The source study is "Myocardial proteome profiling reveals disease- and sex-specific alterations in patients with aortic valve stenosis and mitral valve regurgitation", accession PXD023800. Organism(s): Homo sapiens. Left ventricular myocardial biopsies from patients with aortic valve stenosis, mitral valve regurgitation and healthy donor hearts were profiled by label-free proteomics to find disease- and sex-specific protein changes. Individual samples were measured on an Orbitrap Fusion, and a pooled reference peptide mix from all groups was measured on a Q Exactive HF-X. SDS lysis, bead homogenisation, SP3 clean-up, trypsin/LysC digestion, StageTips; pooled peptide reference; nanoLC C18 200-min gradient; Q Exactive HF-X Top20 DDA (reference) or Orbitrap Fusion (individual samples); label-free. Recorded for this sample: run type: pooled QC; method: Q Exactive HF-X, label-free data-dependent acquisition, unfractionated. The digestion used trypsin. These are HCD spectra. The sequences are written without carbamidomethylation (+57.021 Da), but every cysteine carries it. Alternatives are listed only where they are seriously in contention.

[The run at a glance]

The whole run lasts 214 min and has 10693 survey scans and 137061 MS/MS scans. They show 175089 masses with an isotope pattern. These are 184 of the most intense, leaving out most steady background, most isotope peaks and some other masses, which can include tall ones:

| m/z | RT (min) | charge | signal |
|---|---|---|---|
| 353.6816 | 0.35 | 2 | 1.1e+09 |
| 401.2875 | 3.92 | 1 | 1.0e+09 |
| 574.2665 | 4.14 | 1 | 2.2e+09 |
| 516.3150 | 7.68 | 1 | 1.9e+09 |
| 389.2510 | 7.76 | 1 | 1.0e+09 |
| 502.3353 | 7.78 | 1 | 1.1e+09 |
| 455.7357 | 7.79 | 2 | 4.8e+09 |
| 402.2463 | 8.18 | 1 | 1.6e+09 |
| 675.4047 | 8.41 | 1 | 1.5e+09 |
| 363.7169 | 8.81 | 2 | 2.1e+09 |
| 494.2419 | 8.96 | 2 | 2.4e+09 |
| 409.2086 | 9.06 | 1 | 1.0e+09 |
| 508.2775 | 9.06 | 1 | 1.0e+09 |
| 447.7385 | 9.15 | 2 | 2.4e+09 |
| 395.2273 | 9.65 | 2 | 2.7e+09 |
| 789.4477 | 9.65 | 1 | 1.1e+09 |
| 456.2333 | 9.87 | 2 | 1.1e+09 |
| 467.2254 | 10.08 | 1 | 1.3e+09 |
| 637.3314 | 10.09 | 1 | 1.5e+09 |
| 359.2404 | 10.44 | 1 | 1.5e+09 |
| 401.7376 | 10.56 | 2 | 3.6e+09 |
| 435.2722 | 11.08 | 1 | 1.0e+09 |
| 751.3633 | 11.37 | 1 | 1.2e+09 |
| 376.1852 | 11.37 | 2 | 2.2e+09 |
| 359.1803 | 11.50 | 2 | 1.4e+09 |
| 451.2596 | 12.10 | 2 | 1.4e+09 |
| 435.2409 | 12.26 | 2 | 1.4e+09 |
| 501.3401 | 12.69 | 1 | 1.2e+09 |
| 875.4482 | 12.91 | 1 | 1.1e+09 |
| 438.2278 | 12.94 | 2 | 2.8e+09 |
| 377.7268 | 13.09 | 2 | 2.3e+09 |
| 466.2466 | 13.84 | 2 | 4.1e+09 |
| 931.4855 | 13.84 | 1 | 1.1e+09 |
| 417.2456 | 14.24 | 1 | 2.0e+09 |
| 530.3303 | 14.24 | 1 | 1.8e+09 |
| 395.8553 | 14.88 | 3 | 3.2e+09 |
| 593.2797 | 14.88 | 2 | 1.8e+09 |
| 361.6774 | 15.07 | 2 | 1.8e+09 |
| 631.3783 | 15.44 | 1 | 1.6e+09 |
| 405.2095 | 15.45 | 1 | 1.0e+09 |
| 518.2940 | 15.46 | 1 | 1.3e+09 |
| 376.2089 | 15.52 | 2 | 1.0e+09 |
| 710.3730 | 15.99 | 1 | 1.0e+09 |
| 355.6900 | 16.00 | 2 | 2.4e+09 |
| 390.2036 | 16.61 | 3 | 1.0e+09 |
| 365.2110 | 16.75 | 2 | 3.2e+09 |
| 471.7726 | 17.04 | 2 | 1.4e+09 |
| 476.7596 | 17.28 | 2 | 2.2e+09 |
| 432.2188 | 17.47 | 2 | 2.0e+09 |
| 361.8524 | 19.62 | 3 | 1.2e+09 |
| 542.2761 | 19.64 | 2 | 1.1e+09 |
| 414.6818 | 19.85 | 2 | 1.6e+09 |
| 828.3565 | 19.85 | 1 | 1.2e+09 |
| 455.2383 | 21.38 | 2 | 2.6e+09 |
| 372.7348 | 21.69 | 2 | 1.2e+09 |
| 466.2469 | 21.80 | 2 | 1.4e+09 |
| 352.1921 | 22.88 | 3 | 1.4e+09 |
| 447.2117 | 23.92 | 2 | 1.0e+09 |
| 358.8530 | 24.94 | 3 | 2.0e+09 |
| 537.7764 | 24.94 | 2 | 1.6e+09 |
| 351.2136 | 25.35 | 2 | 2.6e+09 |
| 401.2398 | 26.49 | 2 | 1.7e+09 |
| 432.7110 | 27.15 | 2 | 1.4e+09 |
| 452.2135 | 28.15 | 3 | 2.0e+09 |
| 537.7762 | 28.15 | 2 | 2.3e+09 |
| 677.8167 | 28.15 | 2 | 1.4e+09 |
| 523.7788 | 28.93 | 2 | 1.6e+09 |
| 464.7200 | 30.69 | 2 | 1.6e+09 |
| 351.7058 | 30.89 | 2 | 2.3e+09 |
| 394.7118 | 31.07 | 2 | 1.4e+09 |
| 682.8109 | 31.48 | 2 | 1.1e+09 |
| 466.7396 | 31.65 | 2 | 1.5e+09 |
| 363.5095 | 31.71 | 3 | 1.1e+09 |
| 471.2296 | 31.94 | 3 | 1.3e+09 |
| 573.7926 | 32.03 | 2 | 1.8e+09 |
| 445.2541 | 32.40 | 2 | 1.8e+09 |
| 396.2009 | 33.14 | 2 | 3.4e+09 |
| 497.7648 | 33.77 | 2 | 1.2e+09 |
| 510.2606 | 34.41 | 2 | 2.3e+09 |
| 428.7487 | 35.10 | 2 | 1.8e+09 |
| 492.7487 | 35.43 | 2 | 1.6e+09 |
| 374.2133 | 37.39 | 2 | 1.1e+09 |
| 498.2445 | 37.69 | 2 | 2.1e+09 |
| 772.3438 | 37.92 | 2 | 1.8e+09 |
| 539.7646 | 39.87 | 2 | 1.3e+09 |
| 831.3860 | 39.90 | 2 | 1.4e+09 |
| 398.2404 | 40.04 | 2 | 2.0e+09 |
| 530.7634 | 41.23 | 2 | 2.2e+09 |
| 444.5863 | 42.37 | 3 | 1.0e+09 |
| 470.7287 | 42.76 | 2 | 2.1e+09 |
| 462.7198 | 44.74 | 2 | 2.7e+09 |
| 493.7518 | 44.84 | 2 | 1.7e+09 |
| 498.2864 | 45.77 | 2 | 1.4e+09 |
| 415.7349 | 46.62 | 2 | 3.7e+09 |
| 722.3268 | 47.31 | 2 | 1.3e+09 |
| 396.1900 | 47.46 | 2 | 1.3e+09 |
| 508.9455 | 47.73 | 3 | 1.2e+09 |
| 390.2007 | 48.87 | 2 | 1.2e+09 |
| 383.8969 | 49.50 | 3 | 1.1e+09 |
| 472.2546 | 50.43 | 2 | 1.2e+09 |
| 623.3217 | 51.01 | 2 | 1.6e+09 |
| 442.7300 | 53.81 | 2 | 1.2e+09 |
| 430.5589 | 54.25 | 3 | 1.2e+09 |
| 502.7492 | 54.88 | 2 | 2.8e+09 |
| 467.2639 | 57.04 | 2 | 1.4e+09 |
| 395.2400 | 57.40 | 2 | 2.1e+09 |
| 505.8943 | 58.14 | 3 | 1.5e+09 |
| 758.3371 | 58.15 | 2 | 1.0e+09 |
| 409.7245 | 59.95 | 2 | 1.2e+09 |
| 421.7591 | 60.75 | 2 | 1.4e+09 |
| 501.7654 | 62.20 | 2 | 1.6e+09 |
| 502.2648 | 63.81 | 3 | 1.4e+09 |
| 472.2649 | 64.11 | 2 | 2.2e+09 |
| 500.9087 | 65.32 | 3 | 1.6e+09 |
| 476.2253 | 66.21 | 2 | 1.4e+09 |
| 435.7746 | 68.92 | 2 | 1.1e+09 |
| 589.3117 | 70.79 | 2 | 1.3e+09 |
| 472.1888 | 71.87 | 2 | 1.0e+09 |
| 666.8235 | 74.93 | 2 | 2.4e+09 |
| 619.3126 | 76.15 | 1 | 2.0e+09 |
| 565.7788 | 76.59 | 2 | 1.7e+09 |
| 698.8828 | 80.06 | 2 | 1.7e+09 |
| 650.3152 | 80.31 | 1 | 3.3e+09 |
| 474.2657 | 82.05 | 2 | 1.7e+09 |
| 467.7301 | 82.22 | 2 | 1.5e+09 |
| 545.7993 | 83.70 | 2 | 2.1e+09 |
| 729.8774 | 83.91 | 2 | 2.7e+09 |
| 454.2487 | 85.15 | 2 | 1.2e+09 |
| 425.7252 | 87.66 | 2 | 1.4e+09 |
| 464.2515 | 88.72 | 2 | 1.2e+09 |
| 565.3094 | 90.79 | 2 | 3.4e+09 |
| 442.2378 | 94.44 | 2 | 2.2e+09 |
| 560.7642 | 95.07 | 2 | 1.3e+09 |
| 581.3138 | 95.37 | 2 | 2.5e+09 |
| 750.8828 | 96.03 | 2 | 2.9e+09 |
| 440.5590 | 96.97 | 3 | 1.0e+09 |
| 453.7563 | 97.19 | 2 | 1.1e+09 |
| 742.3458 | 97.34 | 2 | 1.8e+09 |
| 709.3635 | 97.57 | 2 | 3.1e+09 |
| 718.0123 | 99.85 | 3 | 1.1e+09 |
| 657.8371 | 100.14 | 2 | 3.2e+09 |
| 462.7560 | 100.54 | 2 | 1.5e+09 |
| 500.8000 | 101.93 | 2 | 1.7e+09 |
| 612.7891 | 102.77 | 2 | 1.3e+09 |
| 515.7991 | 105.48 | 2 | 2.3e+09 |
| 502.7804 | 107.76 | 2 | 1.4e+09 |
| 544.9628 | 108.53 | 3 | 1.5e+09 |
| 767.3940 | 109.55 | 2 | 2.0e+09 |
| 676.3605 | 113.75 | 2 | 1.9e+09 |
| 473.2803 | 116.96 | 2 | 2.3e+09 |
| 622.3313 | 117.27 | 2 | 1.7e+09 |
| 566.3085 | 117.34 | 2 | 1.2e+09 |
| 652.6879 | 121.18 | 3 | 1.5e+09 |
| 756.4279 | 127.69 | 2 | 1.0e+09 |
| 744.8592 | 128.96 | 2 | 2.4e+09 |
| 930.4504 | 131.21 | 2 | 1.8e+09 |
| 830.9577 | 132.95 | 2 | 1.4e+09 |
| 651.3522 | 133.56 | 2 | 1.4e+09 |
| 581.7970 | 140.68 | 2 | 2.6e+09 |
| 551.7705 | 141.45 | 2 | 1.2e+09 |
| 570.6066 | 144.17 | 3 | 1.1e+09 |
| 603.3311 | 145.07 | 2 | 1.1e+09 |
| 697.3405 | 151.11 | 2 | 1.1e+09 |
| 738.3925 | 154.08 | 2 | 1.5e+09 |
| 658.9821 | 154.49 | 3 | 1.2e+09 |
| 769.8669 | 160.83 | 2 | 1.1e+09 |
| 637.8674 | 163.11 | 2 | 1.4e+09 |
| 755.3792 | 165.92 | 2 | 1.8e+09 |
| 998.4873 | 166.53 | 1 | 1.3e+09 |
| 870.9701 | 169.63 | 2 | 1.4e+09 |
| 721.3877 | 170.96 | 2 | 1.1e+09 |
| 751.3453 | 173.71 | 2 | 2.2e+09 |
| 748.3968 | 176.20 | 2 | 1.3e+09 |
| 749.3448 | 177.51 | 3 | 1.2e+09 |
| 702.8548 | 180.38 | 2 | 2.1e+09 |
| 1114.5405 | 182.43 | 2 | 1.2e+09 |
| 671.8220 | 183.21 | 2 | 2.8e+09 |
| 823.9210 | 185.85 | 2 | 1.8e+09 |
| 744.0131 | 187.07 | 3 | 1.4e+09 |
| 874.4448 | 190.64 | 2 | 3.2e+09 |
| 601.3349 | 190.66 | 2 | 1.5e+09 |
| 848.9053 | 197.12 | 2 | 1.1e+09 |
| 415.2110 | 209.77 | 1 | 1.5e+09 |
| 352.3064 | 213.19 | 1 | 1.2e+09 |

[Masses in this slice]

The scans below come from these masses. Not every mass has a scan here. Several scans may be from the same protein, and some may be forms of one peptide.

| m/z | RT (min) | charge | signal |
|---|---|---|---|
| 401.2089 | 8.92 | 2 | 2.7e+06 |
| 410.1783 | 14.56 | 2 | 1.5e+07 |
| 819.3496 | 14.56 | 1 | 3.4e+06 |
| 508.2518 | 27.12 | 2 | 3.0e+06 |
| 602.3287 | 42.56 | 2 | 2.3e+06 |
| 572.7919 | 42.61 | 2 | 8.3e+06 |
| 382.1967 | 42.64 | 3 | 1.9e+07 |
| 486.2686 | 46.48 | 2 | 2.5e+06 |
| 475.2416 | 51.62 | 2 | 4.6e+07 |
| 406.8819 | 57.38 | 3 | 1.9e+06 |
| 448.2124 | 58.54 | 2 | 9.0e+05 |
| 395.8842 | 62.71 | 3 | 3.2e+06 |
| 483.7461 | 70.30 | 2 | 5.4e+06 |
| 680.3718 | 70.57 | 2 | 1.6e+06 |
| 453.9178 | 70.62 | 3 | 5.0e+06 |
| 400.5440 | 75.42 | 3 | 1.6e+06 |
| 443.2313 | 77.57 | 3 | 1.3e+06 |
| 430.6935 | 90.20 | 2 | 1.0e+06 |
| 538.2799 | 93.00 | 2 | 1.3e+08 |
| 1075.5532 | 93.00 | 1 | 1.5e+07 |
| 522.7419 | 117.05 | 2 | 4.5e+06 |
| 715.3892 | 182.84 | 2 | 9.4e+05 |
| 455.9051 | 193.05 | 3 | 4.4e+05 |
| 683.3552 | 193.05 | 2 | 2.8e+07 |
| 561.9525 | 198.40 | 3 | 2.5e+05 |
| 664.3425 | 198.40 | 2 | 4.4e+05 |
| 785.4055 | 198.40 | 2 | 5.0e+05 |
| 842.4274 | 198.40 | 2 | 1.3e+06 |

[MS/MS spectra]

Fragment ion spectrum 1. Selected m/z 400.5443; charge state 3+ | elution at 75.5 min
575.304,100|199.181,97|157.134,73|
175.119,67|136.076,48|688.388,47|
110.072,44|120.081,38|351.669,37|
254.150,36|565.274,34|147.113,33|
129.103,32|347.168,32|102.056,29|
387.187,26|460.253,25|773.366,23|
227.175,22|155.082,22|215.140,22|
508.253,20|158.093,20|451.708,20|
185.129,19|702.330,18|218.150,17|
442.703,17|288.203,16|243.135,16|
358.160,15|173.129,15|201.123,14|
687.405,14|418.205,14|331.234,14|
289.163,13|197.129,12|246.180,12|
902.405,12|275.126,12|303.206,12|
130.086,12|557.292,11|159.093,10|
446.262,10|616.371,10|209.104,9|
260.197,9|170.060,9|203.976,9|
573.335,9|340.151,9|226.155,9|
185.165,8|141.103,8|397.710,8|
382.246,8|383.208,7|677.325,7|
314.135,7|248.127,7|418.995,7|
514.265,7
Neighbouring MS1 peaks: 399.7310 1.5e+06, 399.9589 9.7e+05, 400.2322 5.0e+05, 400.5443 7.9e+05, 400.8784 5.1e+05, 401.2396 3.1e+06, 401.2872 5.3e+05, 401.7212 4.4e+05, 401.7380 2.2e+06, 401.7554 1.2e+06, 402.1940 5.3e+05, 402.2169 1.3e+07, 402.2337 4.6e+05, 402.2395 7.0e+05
Possible identities: {"ALIEAHFENR": 0.99}
Protein: Troponin T, cardiac muscle (TNNT2, P45379)
Fragment assignments:
  102.056 E immonium
  110.072 H immonium
  120.081 F immonium
  157.134 a2
  158.093 y1-NH3
  175.119 y1
  185.129 b2
  289.163 y2
  351.669 y5^2
  387.187 y6^2
  418.205 y3
  442.703 y7-H2O^2
  451.708 y7^2
  508.253 y8^2
  565.274 y4
  702.330 y5
  773.366 y6
  902.405 y7

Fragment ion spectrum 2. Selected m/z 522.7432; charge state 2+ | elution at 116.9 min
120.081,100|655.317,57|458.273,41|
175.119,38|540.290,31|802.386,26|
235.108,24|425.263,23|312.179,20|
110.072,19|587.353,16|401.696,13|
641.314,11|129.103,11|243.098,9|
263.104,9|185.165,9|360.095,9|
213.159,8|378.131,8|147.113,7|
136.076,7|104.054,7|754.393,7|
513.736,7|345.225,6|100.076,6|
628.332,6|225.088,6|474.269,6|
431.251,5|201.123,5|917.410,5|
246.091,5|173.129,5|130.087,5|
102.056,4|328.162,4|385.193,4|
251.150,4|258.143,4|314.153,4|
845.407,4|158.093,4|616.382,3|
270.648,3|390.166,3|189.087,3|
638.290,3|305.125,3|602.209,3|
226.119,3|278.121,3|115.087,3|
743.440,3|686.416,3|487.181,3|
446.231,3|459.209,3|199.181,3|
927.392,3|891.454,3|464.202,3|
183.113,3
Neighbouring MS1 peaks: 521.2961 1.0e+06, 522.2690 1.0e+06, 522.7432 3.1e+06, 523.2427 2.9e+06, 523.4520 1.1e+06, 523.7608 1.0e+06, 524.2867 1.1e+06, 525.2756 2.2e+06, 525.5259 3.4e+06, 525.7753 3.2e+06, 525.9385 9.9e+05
Possible identities: {"[+27.9949]-VDFDDIHR": 0.85, "anything else": 0.15}
Protein: Troponin T, cardiac muscle (TNNT2, P45379) (or a close relative)
Fragment assignments:
  100.076 a1
  110.072 H immonium
  120.081 F immonium
  158.093 y1-NH3
  175.119 y1
  225.088 b2-H2O
  235.108 internal-DF-CO
  243.098 b2
  251.150 internal-IH
  263.104 internal-DF
  270.648 y4^2
  312.179 y2
  328.162 y5^2
  378.131 internal-DFD
  390.166 b3
  401.696 y6^2
  425.263 y3
  459.209 y7^2
  487.181 b4-H2O
  513.736 parent-H2O^2
  540.290 y4
  602.209 b5-H2O
  638.290 y5-NH3
  655.317 y5
  802.386 y6
  917.410 y7

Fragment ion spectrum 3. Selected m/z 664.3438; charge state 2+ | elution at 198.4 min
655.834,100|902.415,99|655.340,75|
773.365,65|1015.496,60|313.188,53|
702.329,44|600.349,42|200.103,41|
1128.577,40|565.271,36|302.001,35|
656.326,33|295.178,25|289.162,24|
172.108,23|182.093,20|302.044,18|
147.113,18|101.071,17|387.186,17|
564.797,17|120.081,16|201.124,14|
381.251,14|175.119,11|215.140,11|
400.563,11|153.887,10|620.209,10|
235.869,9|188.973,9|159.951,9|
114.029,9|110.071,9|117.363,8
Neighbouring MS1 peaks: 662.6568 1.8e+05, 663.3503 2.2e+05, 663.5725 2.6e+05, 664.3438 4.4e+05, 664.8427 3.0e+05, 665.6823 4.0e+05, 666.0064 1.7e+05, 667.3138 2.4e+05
Compared with scan 1, this peptide measures about 128.06 Da heavier. The peaks in common include that scan's y1, y2, y4, y5, y6, y6^2 and y7. Moved by the same mass: that scan's b2 to 313.188 (b3 here).
Possible identities: {"QALIEAHFENR": 0.99}
Protein: Troponin T, cardiac muscle (TNNT2, P45379)
Fragment assignments:
  101.071 a1
  110.071 H immonium
  120.081 F immonium
  172.108 a2
  175.119 y1
  182.093 b2-H2O
  200.103 b2
  289.162 y2
  295.178 b3-H2O
  313.188 b3
  387.186 y6^2
  564.797 y9^2
  565.271 y4
  655.340 parent-H2O^2
  655.834 parent-NH3^2
  702.329 y5
  773.365 y6
  902.415 y7
  1015.496 y8
  1128.577 y9

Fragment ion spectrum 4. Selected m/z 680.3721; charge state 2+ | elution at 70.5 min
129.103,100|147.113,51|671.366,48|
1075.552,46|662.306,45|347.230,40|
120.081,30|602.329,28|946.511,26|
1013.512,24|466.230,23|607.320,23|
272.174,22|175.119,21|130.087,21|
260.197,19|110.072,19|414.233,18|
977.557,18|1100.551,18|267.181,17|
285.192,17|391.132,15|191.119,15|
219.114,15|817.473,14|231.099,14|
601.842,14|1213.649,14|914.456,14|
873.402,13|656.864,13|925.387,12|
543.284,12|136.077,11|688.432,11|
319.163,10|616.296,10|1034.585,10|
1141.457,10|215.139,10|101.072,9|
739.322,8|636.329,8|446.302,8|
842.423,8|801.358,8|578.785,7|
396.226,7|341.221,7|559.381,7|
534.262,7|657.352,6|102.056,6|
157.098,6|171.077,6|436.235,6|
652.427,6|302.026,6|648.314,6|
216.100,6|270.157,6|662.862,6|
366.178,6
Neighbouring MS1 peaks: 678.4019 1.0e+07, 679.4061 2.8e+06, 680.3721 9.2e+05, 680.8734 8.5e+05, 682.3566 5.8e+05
Possible identities: {"[+27.9949]-KKEEEELVSLK": 0.85, "K[+27.9949]KEEEELVSLK": 0.05}
Protein: Troponin T, cardiac muscle (TNNT2, P45379)
Fragment assignments (top candidate):
  102.056 E immonium
  129.103 a1
  130.087 y1-NH3
  147.113 y1
  157.098 b1
  260.197 y2
  267.181 b2-H2O
  285.192 b2
  347.230 y3
  396.226 b3-H2O
  414.233 b3
  446.302 y4
  543.284 b4
  559.381 y5
  602.329 y10^2
  607.320 b10^2
  671.366 parent-H2O^2
  688.432 y6
  801.358 b6
  817.473 y7
  914.456 b7
  946.511 y8
  1013.512 b8
  1075.552 y9
  1100.551 b9
  1213.649 b10

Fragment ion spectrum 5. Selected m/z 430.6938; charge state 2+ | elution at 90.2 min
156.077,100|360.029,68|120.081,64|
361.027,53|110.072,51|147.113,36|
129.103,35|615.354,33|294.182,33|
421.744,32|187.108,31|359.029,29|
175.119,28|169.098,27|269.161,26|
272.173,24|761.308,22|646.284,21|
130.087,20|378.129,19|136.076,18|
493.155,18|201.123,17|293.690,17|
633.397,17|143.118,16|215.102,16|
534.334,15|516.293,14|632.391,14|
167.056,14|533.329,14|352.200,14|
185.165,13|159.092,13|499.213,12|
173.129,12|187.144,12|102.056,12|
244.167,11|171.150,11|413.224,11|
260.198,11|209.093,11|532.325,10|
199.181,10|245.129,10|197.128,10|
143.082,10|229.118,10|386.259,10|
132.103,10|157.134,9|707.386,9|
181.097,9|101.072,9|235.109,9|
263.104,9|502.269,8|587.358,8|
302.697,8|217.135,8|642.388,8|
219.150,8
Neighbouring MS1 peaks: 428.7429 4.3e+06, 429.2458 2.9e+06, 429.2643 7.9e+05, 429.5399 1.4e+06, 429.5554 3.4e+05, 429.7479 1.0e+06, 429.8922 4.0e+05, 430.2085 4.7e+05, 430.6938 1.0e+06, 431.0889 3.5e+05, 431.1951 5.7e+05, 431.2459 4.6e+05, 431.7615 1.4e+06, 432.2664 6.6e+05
Possible identities: {"VDFDDIH": 0.95}
Protein: Troponin T, cardiac muscle (TNNT2, P45379) (or a close relative)
Fragment assignments:
  110.072 H immonium
  120.081 F immonium
  156.077 y1
  187.108 a2
  215.102 b2
  269.161 y2
  378.129 internal-DFD
  493.155 internal-DFDD
  499.213 y4
  646.284 y5
  761.308 y6

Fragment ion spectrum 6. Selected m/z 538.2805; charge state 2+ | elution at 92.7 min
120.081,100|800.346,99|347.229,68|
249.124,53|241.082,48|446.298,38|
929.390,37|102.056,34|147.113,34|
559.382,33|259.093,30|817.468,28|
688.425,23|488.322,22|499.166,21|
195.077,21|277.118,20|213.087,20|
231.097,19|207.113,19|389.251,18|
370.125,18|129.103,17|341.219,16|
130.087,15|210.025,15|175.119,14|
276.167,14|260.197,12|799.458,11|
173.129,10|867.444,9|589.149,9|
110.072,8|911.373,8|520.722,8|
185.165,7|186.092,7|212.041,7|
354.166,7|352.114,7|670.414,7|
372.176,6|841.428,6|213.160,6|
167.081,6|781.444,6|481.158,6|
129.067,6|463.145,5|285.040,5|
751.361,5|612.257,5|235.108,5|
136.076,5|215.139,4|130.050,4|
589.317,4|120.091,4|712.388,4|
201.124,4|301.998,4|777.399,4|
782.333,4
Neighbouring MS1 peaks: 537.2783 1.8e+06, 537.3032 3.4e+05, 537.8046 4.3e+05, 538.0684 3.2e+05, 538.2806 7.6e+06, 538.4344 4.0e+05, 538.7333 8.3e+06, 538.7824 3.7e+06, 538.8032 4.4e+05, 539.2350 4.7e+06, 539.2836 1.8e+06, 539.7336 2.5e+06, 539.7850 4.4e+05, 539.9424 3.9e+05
Against scan 4, the neutral mass is about 284.18 Da lighter. Shared peaks include scan 4's y1, y2, y3, y4, y5, y6 and y7. Moved by the same mass: that scan's b4 to 259.093 (b2 here).
Possible identities: {"EEEELVSLK": 0.99}
Protein: Troponin T, cardiac muscle (TNNT2, P45379)
Fragment assignments:
  102.056 a1
  129.103 y1-H2O
  130.087 y1-NH3
  147.113 y1
  173.129 internal-SL-CO
  185.165 internal-LV-CO
  201.124 internal-SL
  213.160 internal-LV
  215.139 y4-NH3^2
  231.097 a2
  241.082 b2-H2O
  259.093 b2
  260.197 y2
  347.229 y3
  354.166 internal-EEL-H2O
  370.125 b3-H2O
  372.176 internal-EEL
  446.298 y4
  499.166 b4-H2O
  559.382 y5
  612.257 b5-H2O
  670.414 y6-H2O
  688.425 y6
  799.458 y7-H2O
  817.468 y7

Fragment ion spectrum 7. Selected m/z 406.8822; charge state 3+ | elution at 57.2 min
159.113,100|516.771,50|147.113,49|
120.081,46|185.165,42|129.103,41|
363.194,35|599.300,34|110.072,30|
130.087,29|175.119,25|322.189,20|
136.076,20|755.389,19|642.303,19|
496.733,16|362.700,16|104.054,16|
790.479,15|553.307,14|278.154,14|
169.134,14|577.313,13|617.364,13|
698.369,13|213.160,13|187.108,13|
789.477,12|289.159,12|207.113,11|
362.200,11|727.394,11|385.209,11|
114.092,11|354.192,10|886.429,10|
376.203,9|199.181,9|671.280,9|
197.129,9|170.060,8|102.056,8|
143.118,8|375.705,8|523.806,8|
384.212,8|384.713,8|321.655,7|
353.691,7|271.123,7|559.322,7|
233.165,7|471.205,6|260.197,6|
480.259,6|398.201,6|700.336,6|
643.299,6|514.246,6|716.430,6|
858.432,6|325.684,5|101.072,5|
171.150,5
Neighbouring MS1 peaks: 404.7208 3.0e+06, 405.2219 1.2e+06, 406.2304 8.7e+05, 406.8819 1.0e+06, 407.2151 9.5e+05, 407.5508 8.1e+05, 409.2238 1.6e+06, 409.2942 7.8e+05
Possible identities: {"TIYTYIMASR": 0.25, "anything else": 0.75}
Protein: SLAM family member 5 (CD84, Q9UIB8), if the peptide is right
Fragment assignments:
  104.054 M immonium
  136.076 Y immonium
  175.119 y1
  197.129 b2-H2O
  289.159 y5^2
  577.313 y5
  642.303 b5
  727.394 a6
  755.389 b6
  858.432 a7
  886.429 b7

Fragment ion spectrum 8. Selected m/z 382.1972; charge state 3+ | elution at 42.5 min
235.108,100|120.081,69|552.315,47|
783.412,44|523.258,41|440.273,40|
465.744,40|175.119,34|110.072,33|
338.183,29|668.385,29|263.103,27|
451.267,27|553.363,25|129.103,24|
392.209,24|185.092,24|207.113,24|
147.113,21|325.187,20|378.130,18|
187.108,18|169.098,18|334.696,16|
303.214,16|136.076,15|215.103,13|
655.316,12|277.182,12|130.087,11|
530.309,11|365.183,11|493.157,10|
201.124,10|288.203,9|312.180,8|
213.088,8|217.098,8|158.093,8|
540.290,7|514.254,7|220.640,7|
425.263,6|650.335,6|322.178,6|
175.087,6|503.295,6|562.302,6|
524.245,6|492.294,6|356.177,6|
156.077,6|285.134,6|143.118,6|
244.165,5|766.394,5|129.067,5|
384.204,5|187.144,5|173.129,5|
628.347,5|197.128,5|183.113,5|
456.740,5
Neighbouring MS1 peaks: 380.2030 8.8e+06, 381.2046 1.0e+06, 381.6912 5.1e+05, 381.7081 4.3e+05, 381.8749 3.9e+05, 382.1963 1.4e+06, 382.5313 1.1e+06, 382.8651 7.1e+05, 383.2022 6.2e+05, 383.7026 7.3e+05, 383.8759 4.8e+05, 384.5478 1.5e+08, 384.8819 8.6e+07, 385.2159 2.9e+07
Against scan 5, the neutral mass is about 284.20 Da heavier. The peaks in common include scan 5's b2. Moved by the same mass: scan 5's y1 to 440.273 (y3 here), y2 to 553.363 (y4 here), y4 to 783.412 (y6 here).
Possible identities: {"VDFDDIHRK": 0.99}
Protein: Troponin T, cardiac muscle (TNNT2, P45379) (or a close relative)
Fragment assignments:
  110.072 H immonium
  120.081 F immonium
  129.103 y1-H2O
  130.087 y1-NH3
  147.113 y1
  187.108 a2
  215.103 b2
  220.640 y3^2
  235.108 internal-DF-CO
  263.103 internal-DF
  277.182 y4^2
  303.214 y2
  334.696 y5^2
  378.130 internal-DFD
  392.209 y6^2
  440.273 y3
  456.740 y7-H2O^2
  465.744 y7^2
  493.157 internal-DFDD
  514.254 y8-H2O^2
  523.258 y8^2
  553.363 y4
  668.385 y5
  783.412 y6

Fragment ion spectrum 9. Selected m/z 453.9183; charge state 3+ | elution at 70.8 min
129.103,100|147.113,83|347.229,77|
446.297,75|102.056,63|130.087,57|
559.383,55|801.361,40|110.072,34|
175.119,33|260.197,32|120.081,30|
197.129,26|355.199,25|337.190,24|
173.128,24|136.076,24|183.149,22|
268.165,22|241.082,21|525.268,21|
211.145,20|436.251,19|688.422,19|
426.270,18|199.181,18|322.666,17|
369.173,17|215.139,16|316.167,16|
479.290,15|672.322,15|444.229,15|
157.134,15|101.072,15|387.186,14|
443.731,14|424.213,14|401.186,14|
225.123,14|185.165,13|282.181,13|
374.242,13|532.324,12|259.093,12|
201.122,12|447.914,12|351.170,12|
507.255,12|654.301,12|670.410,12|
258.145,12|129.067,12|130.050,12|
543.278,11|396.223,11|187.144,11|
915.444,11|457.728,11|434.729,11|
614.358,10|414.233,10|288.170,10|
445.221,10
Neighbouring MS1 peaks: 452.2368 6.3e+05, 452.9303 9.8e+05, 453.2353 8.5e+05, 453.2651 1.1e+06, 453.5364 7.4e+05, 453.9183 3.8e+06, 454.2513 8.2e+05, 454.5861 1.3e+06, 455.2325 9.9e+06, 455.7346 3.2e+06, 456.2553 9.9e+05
Possible identities: none found

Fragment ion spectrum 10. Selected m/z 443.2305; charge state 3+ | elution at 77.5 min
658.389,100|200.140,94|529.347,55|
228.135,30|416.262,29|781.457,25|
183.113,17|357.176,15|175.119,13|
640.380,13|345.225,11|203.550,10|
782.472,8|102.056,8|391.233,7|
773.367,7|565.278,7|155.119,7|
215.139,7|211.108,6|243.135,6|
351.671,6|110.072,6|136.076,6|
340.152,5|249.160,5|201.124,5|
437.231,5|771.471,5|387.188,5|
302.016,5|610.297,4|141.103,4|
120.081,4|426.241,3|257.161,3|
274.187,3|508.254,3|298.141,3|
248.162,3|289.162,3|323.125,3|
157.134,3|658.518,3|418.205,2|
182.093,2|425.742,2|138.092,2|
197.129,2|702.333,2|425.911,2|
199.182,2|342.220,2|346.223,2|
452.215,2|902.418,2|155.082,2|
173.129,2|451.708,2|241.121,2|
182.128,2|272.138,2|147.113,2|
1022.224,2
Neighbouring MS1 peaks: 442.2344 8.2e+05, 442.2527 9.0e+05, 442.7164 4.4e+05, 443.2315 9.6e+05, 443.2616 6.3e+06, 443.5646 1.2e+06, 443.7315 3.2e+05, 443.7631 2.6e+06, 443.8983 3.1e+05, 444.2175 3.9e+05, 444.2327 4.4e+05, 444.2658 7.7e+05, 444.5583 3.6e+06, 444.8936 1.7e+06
The same neutral mass as scan 3, at another charge, but 121 min earlier. Recurring here: that scan's y1, y2, y4, y5, y6, y6^2 and y7.
Possible identities: {"QALIEAHFENR": 0.90}
Protein: Troponin T, cardiac muscle (TNNT2, P45379)
Fragment assignments:
  102.056 E immonium
  110.072 H immonium
  120.081 F immonium
  175.119 y1
  182.093 b2-H2O
  272.138 y2-NH3
  289.162 y2
  351.671 y5^2
  387.188 y6^2
  418.205 y3
  437.231 parent-H2O^3
  451.708 y7^2
  508.254 y8^2
  565.278 y4
  702.333 y5
  773.367 y6
  902.418 y7

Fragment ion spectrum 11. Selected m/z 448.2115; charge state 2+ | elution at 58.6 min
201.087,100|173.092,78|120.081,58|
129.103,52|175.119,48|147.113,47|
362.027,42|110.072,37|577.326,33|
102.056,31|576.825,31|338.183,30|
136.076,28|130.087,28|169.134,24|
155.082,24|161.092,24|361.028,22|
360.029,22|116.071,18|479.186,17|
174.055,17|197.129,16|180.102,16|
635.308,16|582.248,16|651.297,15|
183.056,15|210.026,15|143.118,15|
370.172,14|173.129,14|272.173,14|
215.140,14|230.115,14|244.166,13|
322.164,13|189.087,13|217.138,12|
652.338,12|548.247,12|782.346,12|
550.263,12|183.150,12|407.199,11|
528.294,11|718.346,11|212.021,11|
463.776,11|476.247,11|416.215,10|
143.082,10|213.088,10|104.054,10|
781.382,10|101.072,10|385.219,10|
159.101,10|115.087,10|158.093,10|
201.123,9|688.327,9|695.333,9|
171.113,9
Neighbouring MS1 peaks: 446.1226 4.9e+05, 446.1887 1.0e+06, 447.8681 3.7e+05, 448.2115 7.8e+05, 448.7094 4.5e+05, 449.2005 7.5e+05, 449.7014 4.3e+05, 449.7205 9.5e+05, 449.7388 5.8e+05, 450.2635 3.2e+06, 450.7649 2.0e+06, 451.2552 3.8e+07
Possible identities: {"AELEDYR": 0.60, "EAEEVYR": 0.05, "anything else": 0.35}
Protein: Ankycorbin (RAI14, Q9P0K7), if the peptide is right
Fragment assignments (top candidate):
  102.056 E immonium
  136.076 Y immonium
  158.093 y1-NH3
  173.092 a2
  175.119 y1
  201.087 b2
  338.183 y2
  582.248 y4
  695.333 y5

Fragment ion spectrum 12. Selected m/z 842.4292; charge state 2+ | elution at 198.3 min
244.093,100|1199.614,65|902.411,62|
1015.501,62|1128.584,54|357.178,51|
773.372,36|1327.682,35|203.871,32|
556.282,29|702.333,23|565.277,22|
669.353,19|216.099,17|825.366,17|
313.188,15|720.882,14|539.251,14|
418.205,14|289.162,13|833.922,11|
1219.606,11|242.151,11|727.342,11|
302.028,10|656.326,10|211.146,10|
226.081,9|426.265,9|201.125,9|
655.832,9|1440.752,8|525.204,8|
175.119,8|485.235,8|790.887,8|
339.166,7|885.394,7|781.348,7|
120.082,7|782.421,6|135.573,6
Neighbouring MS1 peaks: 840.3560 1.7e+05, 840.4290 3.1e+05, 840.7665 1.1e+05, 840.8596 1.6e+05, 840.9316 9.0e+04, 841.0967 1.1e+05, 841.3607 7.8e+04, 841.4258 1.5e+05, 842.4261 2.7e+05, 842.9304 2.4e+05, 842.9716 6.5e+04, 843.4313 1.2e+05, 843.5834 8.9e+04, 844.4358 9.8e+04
Compared with scan 3, the neutral mass is about 356.17 Da heavier. The two peak together, so the shorter may have broken off the longer in the ion source. The peaks in common include that scan's y1, y2, y4, y5, y6, y7, y8 and y9. Moved by the same mass: that scan's b2 to 556.282 (b5 here), b3 to 669.353 (b6 here).
Possible identities: {"NELQALIEAHFENR": 0.99}
Protein: Troponin T, cardiac muscle (TNNT2, P45379)
Fragment assignments:
  120.082 F immonium
  175.119 y1
  216.099 a2
  226.081 b2-H2O
  242.151 internal-LQ
  244.093 b2
  289.162 y2
  313.188 internal-LQA
  339.166 b3-H2O
  357.178 b3
  418.205 y3
  485.235 b4
  539.251 b5-NH3
  556.282 b5
  565.277 y4
  655.832 y11-NH3^2
  669.353 b6
  702.333 y5
  720.882 y12^2
  773.372 y6
  833.922 parent-NH3^2
  885.394 y7-NH3
  902.411 y7
  1015.501 y8
  1128.584 y9
  1199.614 y10
  1327.682 y11
  1440.752 y12

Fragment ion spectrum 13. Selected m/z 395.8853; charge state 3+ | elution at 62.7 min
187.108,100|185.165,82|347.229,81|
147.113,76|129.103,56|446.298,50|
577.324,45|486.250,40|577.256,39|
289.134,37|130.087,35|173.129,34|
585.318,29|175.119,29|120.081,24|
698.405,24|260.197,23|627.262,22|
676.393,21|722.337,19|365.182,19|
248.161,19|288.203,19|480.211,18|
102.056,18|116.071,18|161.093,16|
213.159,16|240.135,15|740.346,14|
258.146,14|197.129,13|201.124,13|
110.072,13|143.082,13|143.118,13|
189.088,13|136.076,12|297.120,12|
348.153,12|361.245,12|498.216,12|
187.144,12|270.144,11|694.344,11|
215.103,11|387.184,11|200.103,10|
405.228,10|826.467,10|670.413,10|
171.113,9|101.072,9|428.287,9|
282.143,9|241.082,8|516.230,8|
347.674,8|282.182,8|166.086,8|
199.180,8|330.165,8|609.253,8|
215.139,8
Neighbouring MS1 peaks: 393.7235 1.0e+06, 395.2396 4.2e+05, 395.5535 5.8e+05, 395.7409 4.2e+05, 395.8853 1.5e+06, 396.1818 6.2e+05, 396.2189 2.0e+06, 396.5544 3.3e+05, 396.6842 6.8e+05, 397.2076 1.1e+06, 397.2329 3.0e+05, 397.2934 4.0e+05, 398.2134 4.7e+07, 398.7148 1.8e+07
Against scan 6, the neutral mass is about 110.09 Da heavier. The peaks in common include scan 6's y1, y2, y3 and y4.
Possible identities: {"KEEEE[-18.0106]LVSLK": 0.65, "KEEE[-18.0106]ELVSLK": 0.20, "anything else": 0.15}
Protein: Troponin T, cardiac muscle (TNNT2, P45379)
Fragment assignments (top candidate):
  102.056 E immonium
  129.103 y1-H2O
  130.087 y1-NH3
  147.113 y1
  215.139 y4-NH3^2
  240.135 b2-H2O
  258.146 b2
  260.197 y2
  347.229 y3
  387.184 b3
  428.287 y4-H2O
  446.298 y4
  498.216 b4-H2O
  516.230 b4
  609.253 b5-H2O
  627.262 b5
  670.413 y6
  722.337 b6-H2O
  740.346 b6

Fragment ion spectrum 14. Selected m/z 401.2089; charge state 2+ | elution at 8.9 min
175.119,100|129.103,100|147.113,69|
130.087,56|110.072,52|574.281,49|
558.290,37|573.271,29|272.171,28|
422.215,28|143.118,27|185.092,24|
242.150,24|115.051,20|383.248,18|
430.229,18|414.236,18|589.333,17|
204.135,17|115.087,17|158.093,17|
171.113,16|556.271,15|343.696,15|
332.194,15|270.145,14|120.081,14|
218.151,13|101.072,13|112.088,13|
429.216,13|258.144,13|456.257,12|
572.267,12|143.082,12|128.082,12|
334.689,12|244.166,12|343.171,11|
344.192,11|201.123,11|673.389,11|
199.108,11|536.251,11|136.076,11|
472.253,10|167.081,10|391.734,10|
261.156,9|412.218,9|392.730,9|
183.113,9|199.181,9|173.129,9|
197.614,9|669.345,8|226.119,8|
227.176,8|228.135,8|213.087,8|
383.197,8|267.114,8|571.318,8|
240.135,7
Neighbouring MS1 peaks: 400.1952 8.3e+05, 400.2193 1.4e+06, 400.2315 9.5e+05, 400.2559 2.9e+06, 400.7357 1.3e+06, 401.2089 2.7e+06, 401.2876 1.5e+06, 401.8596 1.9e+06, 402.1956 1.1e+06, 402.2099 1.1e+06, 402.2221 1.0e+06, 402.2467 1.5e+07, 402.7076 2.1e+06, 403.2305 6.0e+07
Possible identities: {"DPGTVANK": 0.95}
Protein: Signal transducing adapter molecule 1 (STAM, Q92783)
Fragment assignments:
  129.103 y1-H2O
  130.087 y1-NH3
  147.113 y1
  185.092 a2
  213.087 b2
  258.144 y5-NH3^2
  261.156 y2
  332.194 y3
  334.689 y7-H2O^2
  343.696 y7^2
  414.236 y4-NH3
  571.318 y6-H2O
  589.333 y6

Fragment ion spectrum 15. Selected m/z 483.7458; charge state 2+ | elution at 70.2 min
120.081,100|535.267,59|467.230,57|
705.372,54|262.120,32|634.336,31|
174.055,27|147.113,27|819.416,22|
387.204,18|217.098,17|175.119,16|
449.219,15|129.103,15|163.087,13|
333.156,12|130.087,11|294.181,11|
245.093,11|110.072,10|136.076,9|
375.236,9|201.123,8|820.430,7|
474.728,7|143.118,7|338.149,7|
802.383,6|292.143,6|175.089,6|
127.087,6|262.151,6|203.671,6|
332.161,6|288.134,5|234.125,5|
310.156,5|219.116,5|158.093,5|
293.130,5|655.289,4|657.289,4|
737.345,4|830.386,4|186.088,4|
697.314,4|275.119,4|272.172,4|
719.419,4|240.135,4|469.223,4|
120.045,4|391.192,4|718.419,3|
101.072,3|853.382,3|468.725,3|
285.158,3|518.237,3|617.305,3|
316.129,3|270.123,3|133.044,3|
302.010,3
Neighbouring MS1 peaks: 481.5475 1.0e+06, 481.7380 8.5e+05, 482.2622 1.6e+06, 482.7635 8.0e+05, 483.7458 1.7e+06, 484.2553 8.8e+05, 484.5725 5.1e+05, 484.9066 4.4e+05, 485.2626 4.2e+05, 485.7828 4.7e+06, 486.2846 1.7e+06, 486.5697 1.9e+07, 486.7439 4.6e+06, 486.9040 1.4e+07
Possible identities: {"FNAVCLSR": 0.98}
Protein: Agrin (AGRN, O00468)
Fragment assignments:
  120.081 F immonium
  133.044 C(cam) immonium
  158.093 y1-NH3
  175.119 y1
  186.088 internal-NA
  201.123 internal-LS
  234.125 a2
  245.093 b2-NH3
  262.120 b2
  262.151 y2
  285.158 internal-NAV
  316.129 b3-NH3
  333.156 b3
  375.236 y3
  518.237 y4-NH3
  535.267 y4
  617.305 y5-NH3
  634.336 y5
  705.372 y6
  802.383 y7-NH3
  819.416 y7

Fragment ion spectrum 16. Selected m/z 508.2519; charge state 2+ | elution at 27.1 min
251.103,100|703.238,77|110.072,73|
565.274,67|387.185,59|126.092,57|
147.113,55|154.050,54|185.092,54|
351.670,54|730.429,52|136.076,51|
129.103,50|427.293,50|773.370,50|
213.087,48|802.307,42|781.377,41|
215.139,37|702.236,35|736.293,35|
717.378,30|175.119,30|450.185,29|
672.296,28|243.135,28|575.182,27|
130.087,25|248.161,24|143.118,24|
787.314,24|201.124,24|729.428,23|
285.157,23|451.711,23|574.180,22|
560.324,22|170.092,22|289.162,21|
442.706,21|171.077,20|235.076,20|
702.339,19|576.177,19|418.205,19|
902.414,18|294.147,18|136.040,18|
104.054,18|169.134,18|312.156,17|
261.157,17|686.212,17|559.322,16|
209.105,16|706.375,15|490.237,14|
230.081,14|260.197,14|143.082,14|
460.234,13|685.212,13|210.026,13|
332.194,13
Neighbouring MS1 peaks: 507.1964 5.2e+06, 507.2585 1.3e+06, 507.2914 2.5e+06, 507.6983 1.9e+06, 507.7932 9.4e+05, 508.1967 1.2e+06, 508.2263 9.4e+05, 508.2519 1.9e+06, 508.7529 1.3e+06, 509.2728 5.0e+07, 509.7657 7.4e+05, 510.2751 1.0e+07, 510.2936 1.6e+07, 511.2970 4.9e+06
Compared with scan 1, the neutral mass is about 184.12 Da lighter. Shared peaks include that scan's y3, y4, y5, y5^2, y6, y6^2, y7 and y7^2.
Possible identities: {"IEAHFENR": 0.99}
Protein: Troponin T, cardiac muscle (TNNT2, P45379)
Fragment assignments:
  110.072 H immonium
  175.119 y1
  215.139 a2
  243.135 b2
  289.162 y2
  351.670 y5^2
  387.185 y6^2
  418.205 y3
  442.706 y7-H2O^2
  451.711 y7^2
  565.274 y4
  702.339 y5
  773.370 y6
  902.414 y7

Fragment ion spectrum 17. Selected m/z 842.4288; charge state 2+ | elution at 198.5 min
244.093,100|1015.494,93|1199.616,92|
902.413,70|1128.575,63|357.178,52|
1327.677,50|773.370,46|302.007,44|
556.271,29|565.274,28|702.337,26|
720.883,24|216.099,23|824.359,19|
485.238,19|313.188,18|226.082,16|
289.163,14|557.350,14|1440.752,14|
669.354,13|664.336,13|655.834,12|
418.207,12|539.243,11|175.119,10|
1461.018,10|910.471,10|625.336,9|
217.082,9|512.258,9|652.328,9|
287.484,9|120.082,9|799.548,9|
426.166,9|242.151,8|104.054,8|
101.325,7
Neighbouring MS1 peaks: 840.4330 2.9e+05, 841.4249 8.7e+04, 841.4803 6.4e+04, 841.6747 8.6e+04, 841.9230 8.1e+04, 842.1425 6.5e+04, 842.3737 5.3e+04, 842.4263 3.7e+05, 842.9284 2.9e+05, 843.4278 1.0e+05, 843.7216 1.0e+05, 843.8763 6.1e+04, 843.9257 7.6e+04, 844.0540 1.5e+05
Same precursor as scan 12 and at about the same time. Recurring here: that scan's y6, y7, y8, y9, y10, y11, y12 and y12^2.
Possible identities: {"NELQALIEAHFENR": 0.99}
Protein: Troponin T, cardiac muscle (TNNT2, P45379)
Fragment assignments:
  120.082 F immonium
  175.119 y1
  216.099 a2
  226.082 b2-H2O
  242.151 internal-LQ
  244.093 b2
  289.163 y2
  313.188 internal-LQA
  357.178 b3
  418.207 y3
  485.238 b4
  539.243 b5-NH3
  556.271 b5
  565.274 y4
  652.328 b6-NH3
  655.834 y11-NH3^2
  664.336 y11^2
  669.354 b6
  702.337 y5
  720.883 y12^2
  773.370 y6
  902.413 y7
  1015.494 y8
  1128.575 y9
  1199.616 y10
  1327.677 y11
  1440.752 y12

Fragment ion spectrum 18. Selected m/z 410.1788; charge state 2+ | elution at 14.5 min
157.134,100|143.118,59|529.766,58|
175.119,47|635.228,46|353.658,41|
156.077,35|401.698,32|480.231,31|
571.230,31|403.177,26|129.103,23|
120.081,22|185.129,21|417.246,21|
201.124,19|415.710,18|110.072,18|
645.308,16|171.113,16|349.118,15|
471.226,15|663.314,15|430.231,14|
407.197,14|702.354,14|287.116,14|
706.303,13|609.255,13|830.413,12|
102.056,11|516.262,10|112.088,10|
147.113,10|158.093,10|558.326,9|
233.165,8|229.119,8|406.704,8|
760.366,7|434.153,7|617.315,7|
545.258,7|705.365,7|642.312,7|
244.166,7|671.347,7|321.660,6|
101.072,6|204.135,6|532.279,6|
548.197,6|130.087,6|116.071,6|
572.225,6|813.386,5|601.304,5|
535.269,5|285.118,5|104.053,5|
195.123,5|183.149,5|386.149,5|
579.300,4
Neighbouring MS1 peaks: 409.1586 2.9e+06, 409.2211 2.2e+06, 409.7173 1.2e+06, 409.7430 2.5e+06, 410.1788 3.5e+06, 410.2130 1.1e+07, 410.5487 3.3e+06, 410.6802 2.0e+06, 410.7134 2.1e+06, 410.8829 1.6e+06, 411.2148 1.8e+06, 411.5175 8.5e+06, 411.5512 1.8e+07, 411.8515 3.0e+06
Possible identities: {"ALSNM[+15.9949]MH": 0.95}
Protein: Troponin T, cardiac muscle (TNNT2, P45379)
Fragment assignments:
  104.053 M immonium
  110.072 H immonium
  156.077 y1
  157.134 a2
  185.129 b2
  244.166 a3
  287.116 y2
  349.118 internal-SNM[+15.9949]
  434.153 y3
  548.197 y4
  571.230 y5-CH4SO
  635.228 y5

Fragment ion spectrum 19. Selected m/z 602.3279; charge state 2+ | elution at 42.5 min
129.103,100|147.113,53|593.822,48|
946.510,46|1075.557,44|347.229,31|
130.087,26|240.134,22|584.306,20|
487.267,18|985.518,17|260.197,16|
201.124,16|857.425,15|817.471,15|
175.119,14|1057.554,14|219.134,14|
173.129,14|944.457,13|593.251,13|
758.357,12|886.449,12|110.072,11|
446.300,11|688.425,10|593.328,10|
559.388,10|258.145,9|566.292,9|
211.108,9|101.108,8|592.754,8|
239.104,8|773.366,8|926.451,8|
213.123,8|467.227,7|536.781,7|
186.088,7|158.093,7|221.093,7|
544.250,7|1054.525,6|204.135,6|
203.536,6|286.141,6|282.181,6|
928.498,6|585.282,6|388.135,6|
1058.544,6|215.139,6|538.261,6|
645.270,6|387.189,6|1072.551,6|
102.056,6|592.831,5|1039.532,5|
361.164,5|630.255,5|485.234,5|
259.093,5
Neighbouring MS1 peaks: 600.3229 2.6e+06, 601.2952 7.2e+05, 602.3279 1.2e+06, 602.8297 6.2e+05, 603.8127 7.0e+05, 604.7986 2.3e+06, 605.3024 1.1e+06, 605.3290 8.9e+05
Relative to scan 6, the neutral mass is about 128.09 Da heavier. Recurring here: scan 6's y1, y2, y3, y4, y5, y6 and y7. Shifted by that mass: that scan's b2 to 387.189 (b3 here).
Possible identities: {"KEEEELVSLK": 0.99}
Protein: Troponin T, cardiac muscle (TNNT2, P45379)
Fragment assignments:
  101.108 a1
  102.056 E immonium
  129.103 y1-H2O
  130.087 y1-NH3
  147.113 y1
  173.129 internal-SL-CO
  201.124 internal-SL
  240.134 b2-H2O
  258.145 b2
  259.093 internal-EE
  260.197 y2
  347.229 y3
  387.189 b3
  388.135 internal-EEE
  446.300 y4
  559.388 y5
  593.328 parent-H2O^2
  593.822 parent-NH3^2
  645.270 b5
  688.425 y6
  758.357 b6
  817.471 y7
  857.425 b7
  926.451 b8-H2O
  928.498 y8-H2O
  944.457 b8
  946.510 y8
  1039.532 b9-H2O
  1057.554 b9
  1075.557 y9

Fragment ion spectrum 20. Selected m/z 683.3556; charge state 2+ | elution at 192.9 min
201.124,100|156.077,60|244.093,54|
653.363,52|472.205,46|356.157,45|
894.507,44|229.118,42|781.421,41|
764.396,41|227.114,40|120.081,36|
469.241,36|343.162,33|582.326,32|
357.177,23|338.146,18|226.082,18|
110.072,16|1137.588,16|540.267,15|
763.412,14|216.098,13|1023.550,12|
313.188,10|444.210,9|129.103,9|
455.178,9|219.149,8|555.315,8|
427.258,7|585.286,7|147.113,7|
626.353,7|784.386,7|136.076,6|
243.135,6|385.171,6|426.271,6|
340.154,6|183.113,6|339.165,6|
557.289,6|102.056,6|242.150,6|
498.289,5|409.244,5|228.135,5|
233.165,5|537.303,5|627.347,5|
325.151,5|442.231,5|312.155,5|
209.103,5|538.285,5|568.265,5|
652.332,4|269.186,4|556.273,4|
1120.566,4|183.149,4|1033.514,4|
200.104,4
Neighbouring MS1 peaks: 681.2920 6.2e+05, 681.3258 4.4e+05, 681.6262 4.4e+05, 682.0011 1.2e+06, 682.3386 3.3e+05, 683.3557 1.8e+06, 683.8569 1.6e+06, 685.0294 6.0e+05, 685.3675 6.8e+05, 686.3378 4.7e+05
Possible identities: {"DLNELQALIEAH": 0.99}
Protein: Troponin T, cardiac muscle (TNNT2, P45379)
Fragment assignments:
  102.056 E immonium
  110.072 H immonium
  156.077 y1
  200.104 internal-QA
  201.124 a2
  209.103 y2-H2O
  216.098 internal-NE-CO
  226.082 internal-NE-H2O
  227.114 y2
  228.135 internal-LN
  229.118 b2
  242.150 internal-LQ
  243.135 internal-EL
  244.093 internal-NE
  313.188 internal-LQA
  325.151 b3-H2O
  338.146 y3-H2O
  339.165 internal-LNE-H2O
  343.162 b3
  356.157 y3
  357.177 internal-LNE
  426.271 internal-LQAL
  427.258 internal-ALIE
  442.231 internal-ELQA
  444.210 a4
  455.178 b4-NH3
  469.241 y4
  472.205 b4
  568.265 b5-NH3
  582.326 y5
  585.286 b5
  653.363 y6
  763.412 y7-H2O
  764.396 y7-NH3
  781.421 y7
  784.386 b7
  894.507 y8
  1023.550 y9
  1120.566 y10-NH3
  1137.588 y10

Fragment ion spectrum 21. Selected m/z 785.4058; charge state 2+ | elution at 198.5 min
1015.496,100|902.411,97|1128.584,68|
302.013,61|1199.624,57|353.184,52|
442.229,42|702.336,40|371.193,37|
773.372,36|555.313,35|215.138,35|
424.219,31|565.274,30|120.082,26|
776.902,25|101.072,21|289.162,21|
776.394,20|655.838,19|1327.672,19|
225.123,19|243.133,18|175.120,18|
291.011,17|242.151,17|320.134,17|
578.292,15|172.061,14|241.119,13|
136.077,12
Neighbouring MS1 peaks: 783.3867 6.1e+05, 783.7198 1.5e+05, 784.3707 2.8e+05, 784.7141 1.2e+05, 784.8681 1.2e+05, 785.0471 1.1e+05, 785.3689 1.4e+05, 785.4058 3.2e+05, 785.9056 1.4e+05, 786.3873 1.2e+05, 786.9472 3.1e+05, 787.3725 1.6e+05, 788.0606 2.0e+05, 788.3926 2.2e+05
Relative to scan 17, this peptide measures about 114.05 Da lighter. The two peak together, so the shorter may have broken off the longer in the ion source. Shared peaks include that scan's y4, y5, y6, y7, y8, y9, y10 and y11. Moved by the same mass: that scan's b3 to 243.133 (b2 here), b4 to 371.193 (b3 here), b5 to 442.229 (b4 here), b6 to 555.313 (b5 here).
Possible identities: {"ELQALIEAHFENR": 0.99}
Protein: Troponin T, cardiac muscle (TNNT2, P45379)
Fragment assignments:
  101.072 Q immonium
  120.082 F immonium
  175.120 y1
  215.138 a2
  225.123 b2-H2O
  242.151 internal-LQ
  243.133 b2
  289.162 y2
  353.184 b3-H2O
  371.193 b3
  424.219 b4-H2O
  442.229 b4
  555.313 b5
  565.274 y4
  655.838 y11-NH3^2
  702.336 y5
  773.372 y6
  776.394 parent-H2O^2
  776.902 parent-NH3^2
  902.411 y7
  1015.496 y8
  1128.584 y9
  1199.624 y10
  1327.672 y11

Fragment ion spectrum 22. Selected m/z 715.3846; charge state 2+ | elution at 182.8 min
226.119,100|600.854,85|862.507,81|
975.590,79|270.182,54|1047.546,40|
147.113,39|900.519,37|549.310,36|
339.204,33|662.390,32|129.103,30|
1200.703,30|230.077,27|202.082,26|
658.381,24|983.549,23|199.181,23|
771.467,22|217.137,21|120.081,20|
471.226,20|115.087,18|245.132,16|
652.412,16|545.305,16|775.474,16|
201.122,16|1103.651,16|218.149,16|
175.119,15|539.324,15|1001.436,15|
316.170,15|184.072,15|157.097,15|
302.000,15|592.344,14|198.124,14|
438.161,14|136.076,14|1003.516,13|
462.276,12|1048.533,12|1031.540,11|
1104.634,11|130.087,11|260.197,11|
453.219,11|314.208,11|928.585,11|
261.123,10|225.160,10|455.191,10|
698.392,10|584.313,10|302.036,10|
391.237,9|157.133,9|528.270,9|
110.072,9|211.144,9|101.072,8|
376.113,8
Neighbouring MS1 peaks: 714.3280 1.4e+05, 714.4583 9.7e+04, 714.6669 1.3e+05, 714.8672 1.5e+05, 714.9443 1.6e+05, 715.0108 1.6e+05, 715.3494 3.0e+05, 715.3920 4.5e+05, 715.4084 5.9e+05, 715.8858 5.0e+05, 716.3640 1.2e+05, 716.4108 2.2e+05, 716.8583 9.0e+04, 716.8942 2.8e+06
Possible identities: {"NDPQLSLISAMIK": 0.90}
Protein: Signal transducing adapter molecule 1 (STAM, Q92783)
Fragment assignments:
  101.072 Q immonium
  129.103 y1-H2O
  130.087 y1-NH3
  147.113 y1
  202.082 a2
  230.077 b2
  260.197 y2
  314.208 internal-LSL
  316.170 internal-AMI
  339.204 internal-PQL
  391.237 y3
  438.161 b4-NH3
  455.191 b4
  462.276 y4
  549.310 y5
  592.344 y11-NH3^2
  600.854 y11^2
  662.390 y6
  775.474 y7
  862.507 y8
  975.590 y9
  1103.651 y10
  1200.703 y11

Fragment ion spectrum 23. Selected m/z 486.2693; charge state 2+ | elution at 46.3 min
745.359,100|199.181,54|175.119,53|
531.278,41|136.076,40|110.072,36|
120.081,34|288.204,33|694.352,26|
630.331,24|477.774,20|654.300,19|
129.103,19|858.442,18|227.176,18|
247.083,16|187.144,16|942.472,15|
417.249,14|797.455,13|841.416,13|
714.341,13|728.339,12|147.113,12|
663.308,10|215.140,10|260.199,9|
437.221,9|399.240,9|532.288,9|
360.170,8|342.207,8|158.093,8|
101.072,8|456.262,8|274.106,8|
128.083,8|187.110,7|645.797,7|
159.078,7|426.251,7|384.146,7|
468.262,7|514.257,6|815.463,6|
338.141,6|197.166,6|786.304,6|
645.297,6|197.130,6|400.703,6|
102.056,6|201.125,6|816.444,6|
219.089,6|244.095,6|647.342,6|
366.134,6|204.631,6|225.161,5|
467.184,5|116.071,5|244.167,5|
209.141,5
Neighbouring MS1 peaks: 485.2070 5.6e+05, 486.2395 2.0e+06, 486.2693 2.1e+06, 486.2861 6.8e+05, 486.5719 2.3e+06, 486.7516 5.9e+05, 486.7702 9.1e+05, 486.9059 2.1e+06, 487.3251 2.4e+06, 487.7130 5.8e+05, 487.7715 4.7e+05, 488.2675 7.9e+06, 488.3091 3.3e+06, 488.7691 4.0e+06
Possible identities: {"LLDVNNQR": 0.60, "anything else": 0.40}
Protein: Agrin (AGRN, O00468), if the peptide is right
Fragment assignments:
  101.072 Q immonium
  158.093 y1-NH3
  175.119 y1
  199.181 a2
  227.176 b2
  342.207 b3
  630.331 y5
  728.339 y6-NH3
  745.359 y6
  841.416 y7-NH3
  858.442 y7

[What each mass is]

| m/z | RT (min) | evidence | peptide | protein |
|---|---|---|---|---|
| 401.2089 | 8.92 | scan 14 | DPGTVANK | STAM |
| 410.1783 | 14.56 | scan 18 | ALSNM[+15.9949]MH | TNNT2 |
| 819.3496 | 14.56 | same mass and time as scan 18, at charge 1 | ALSNM[+15.9949]MH | TNNT2 |
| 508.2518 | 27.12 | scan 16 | IEAHFENR | TNNT2 |
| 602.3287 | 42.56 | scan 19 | KEEEELVSLK | TNNT2 |
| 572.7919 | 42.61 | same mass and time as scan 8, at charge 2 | VDFDDIHRK | TNNT2 (or a close relative) |
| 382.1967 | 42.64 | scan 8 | VDFDDIHRK | TNNT2 (or a close relative) |
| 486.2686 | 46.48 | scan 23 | LLDVNNQR (uncertain) | AGRN, if the peptide is right |
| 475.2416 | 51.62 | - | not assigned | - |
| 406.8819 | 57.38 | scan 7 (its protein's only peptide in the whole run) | TIYTYIMASR (only a guess) | CD84, if the peptide is right (rests on one peptide) |
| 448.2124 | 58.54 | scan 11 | AELEDYR (uncertain) | RAI14, if the peptide is right |
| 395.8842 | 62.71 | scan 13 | KEEEE[-18.0106]LVSLK (site uncertain) | TNNT2 |
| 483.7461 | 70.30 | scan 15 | FNAVCLSR | AGRN |
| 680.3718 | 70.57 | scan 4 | [+27.9949]-KKEEEELVSLK (site uncertain) | TNNT2 |
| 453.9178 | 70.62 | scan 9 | not assigned | - |
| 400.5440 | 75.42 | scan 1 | ALIEAHFENR | TNNT2 |
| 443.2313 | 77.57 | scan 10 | QALIEAHFENR | TNNT2 |
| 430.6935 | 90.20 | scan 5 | VDFDDIH | TNNT2 (or a close relative) |
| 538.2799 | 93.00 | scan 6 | EEEELVSLK | TNNT2 |
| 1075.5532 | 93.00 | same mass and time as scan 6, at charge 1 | EEEELVSLK | TNNT2 |
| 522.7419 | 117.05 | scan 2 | [+27.9949]-VDFDDIHR | TNNT2 (or a close relative) |
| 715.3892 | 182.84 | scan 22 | NDPQLSLISAMIK | STAM |
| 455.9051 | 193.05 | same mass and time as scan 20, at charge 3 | DLNELQALIEAH | TNNT2 |
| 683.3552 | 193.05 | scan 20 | DLNELQALIEAH | TNNT2 |
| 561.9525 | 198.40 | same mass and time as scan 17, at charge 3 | NELQALIEAHFENR | TNNT2 |
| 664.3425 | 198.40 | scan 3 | QALIEAHFENR | TNNT2 |
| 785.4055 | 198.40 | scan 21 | ELQALIEAHFENR | TNNT2 |
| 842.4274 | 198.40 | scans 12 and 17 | NELQALIEAHFENR | TNNT2 |

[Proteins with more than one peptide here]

- Scans 1, 2, 3, 4, 5, 6, 8, 10, 12, 13, 16, 17, 18, 19, 20 and 21: 13 peptides of Troponin T, cardiac muscle (TNNT2, P45379). These scans cover residues 95-103, 108-134 and 187-193 of its 298 residues. 3 of the peptides could also come from a close relative.
- Scans 14 and 22: 2 peptides of Signal transducing adapter molecule 1 (STAM, Q92783). These scans cover residues 121-133 and 163-170 of its 540 residues.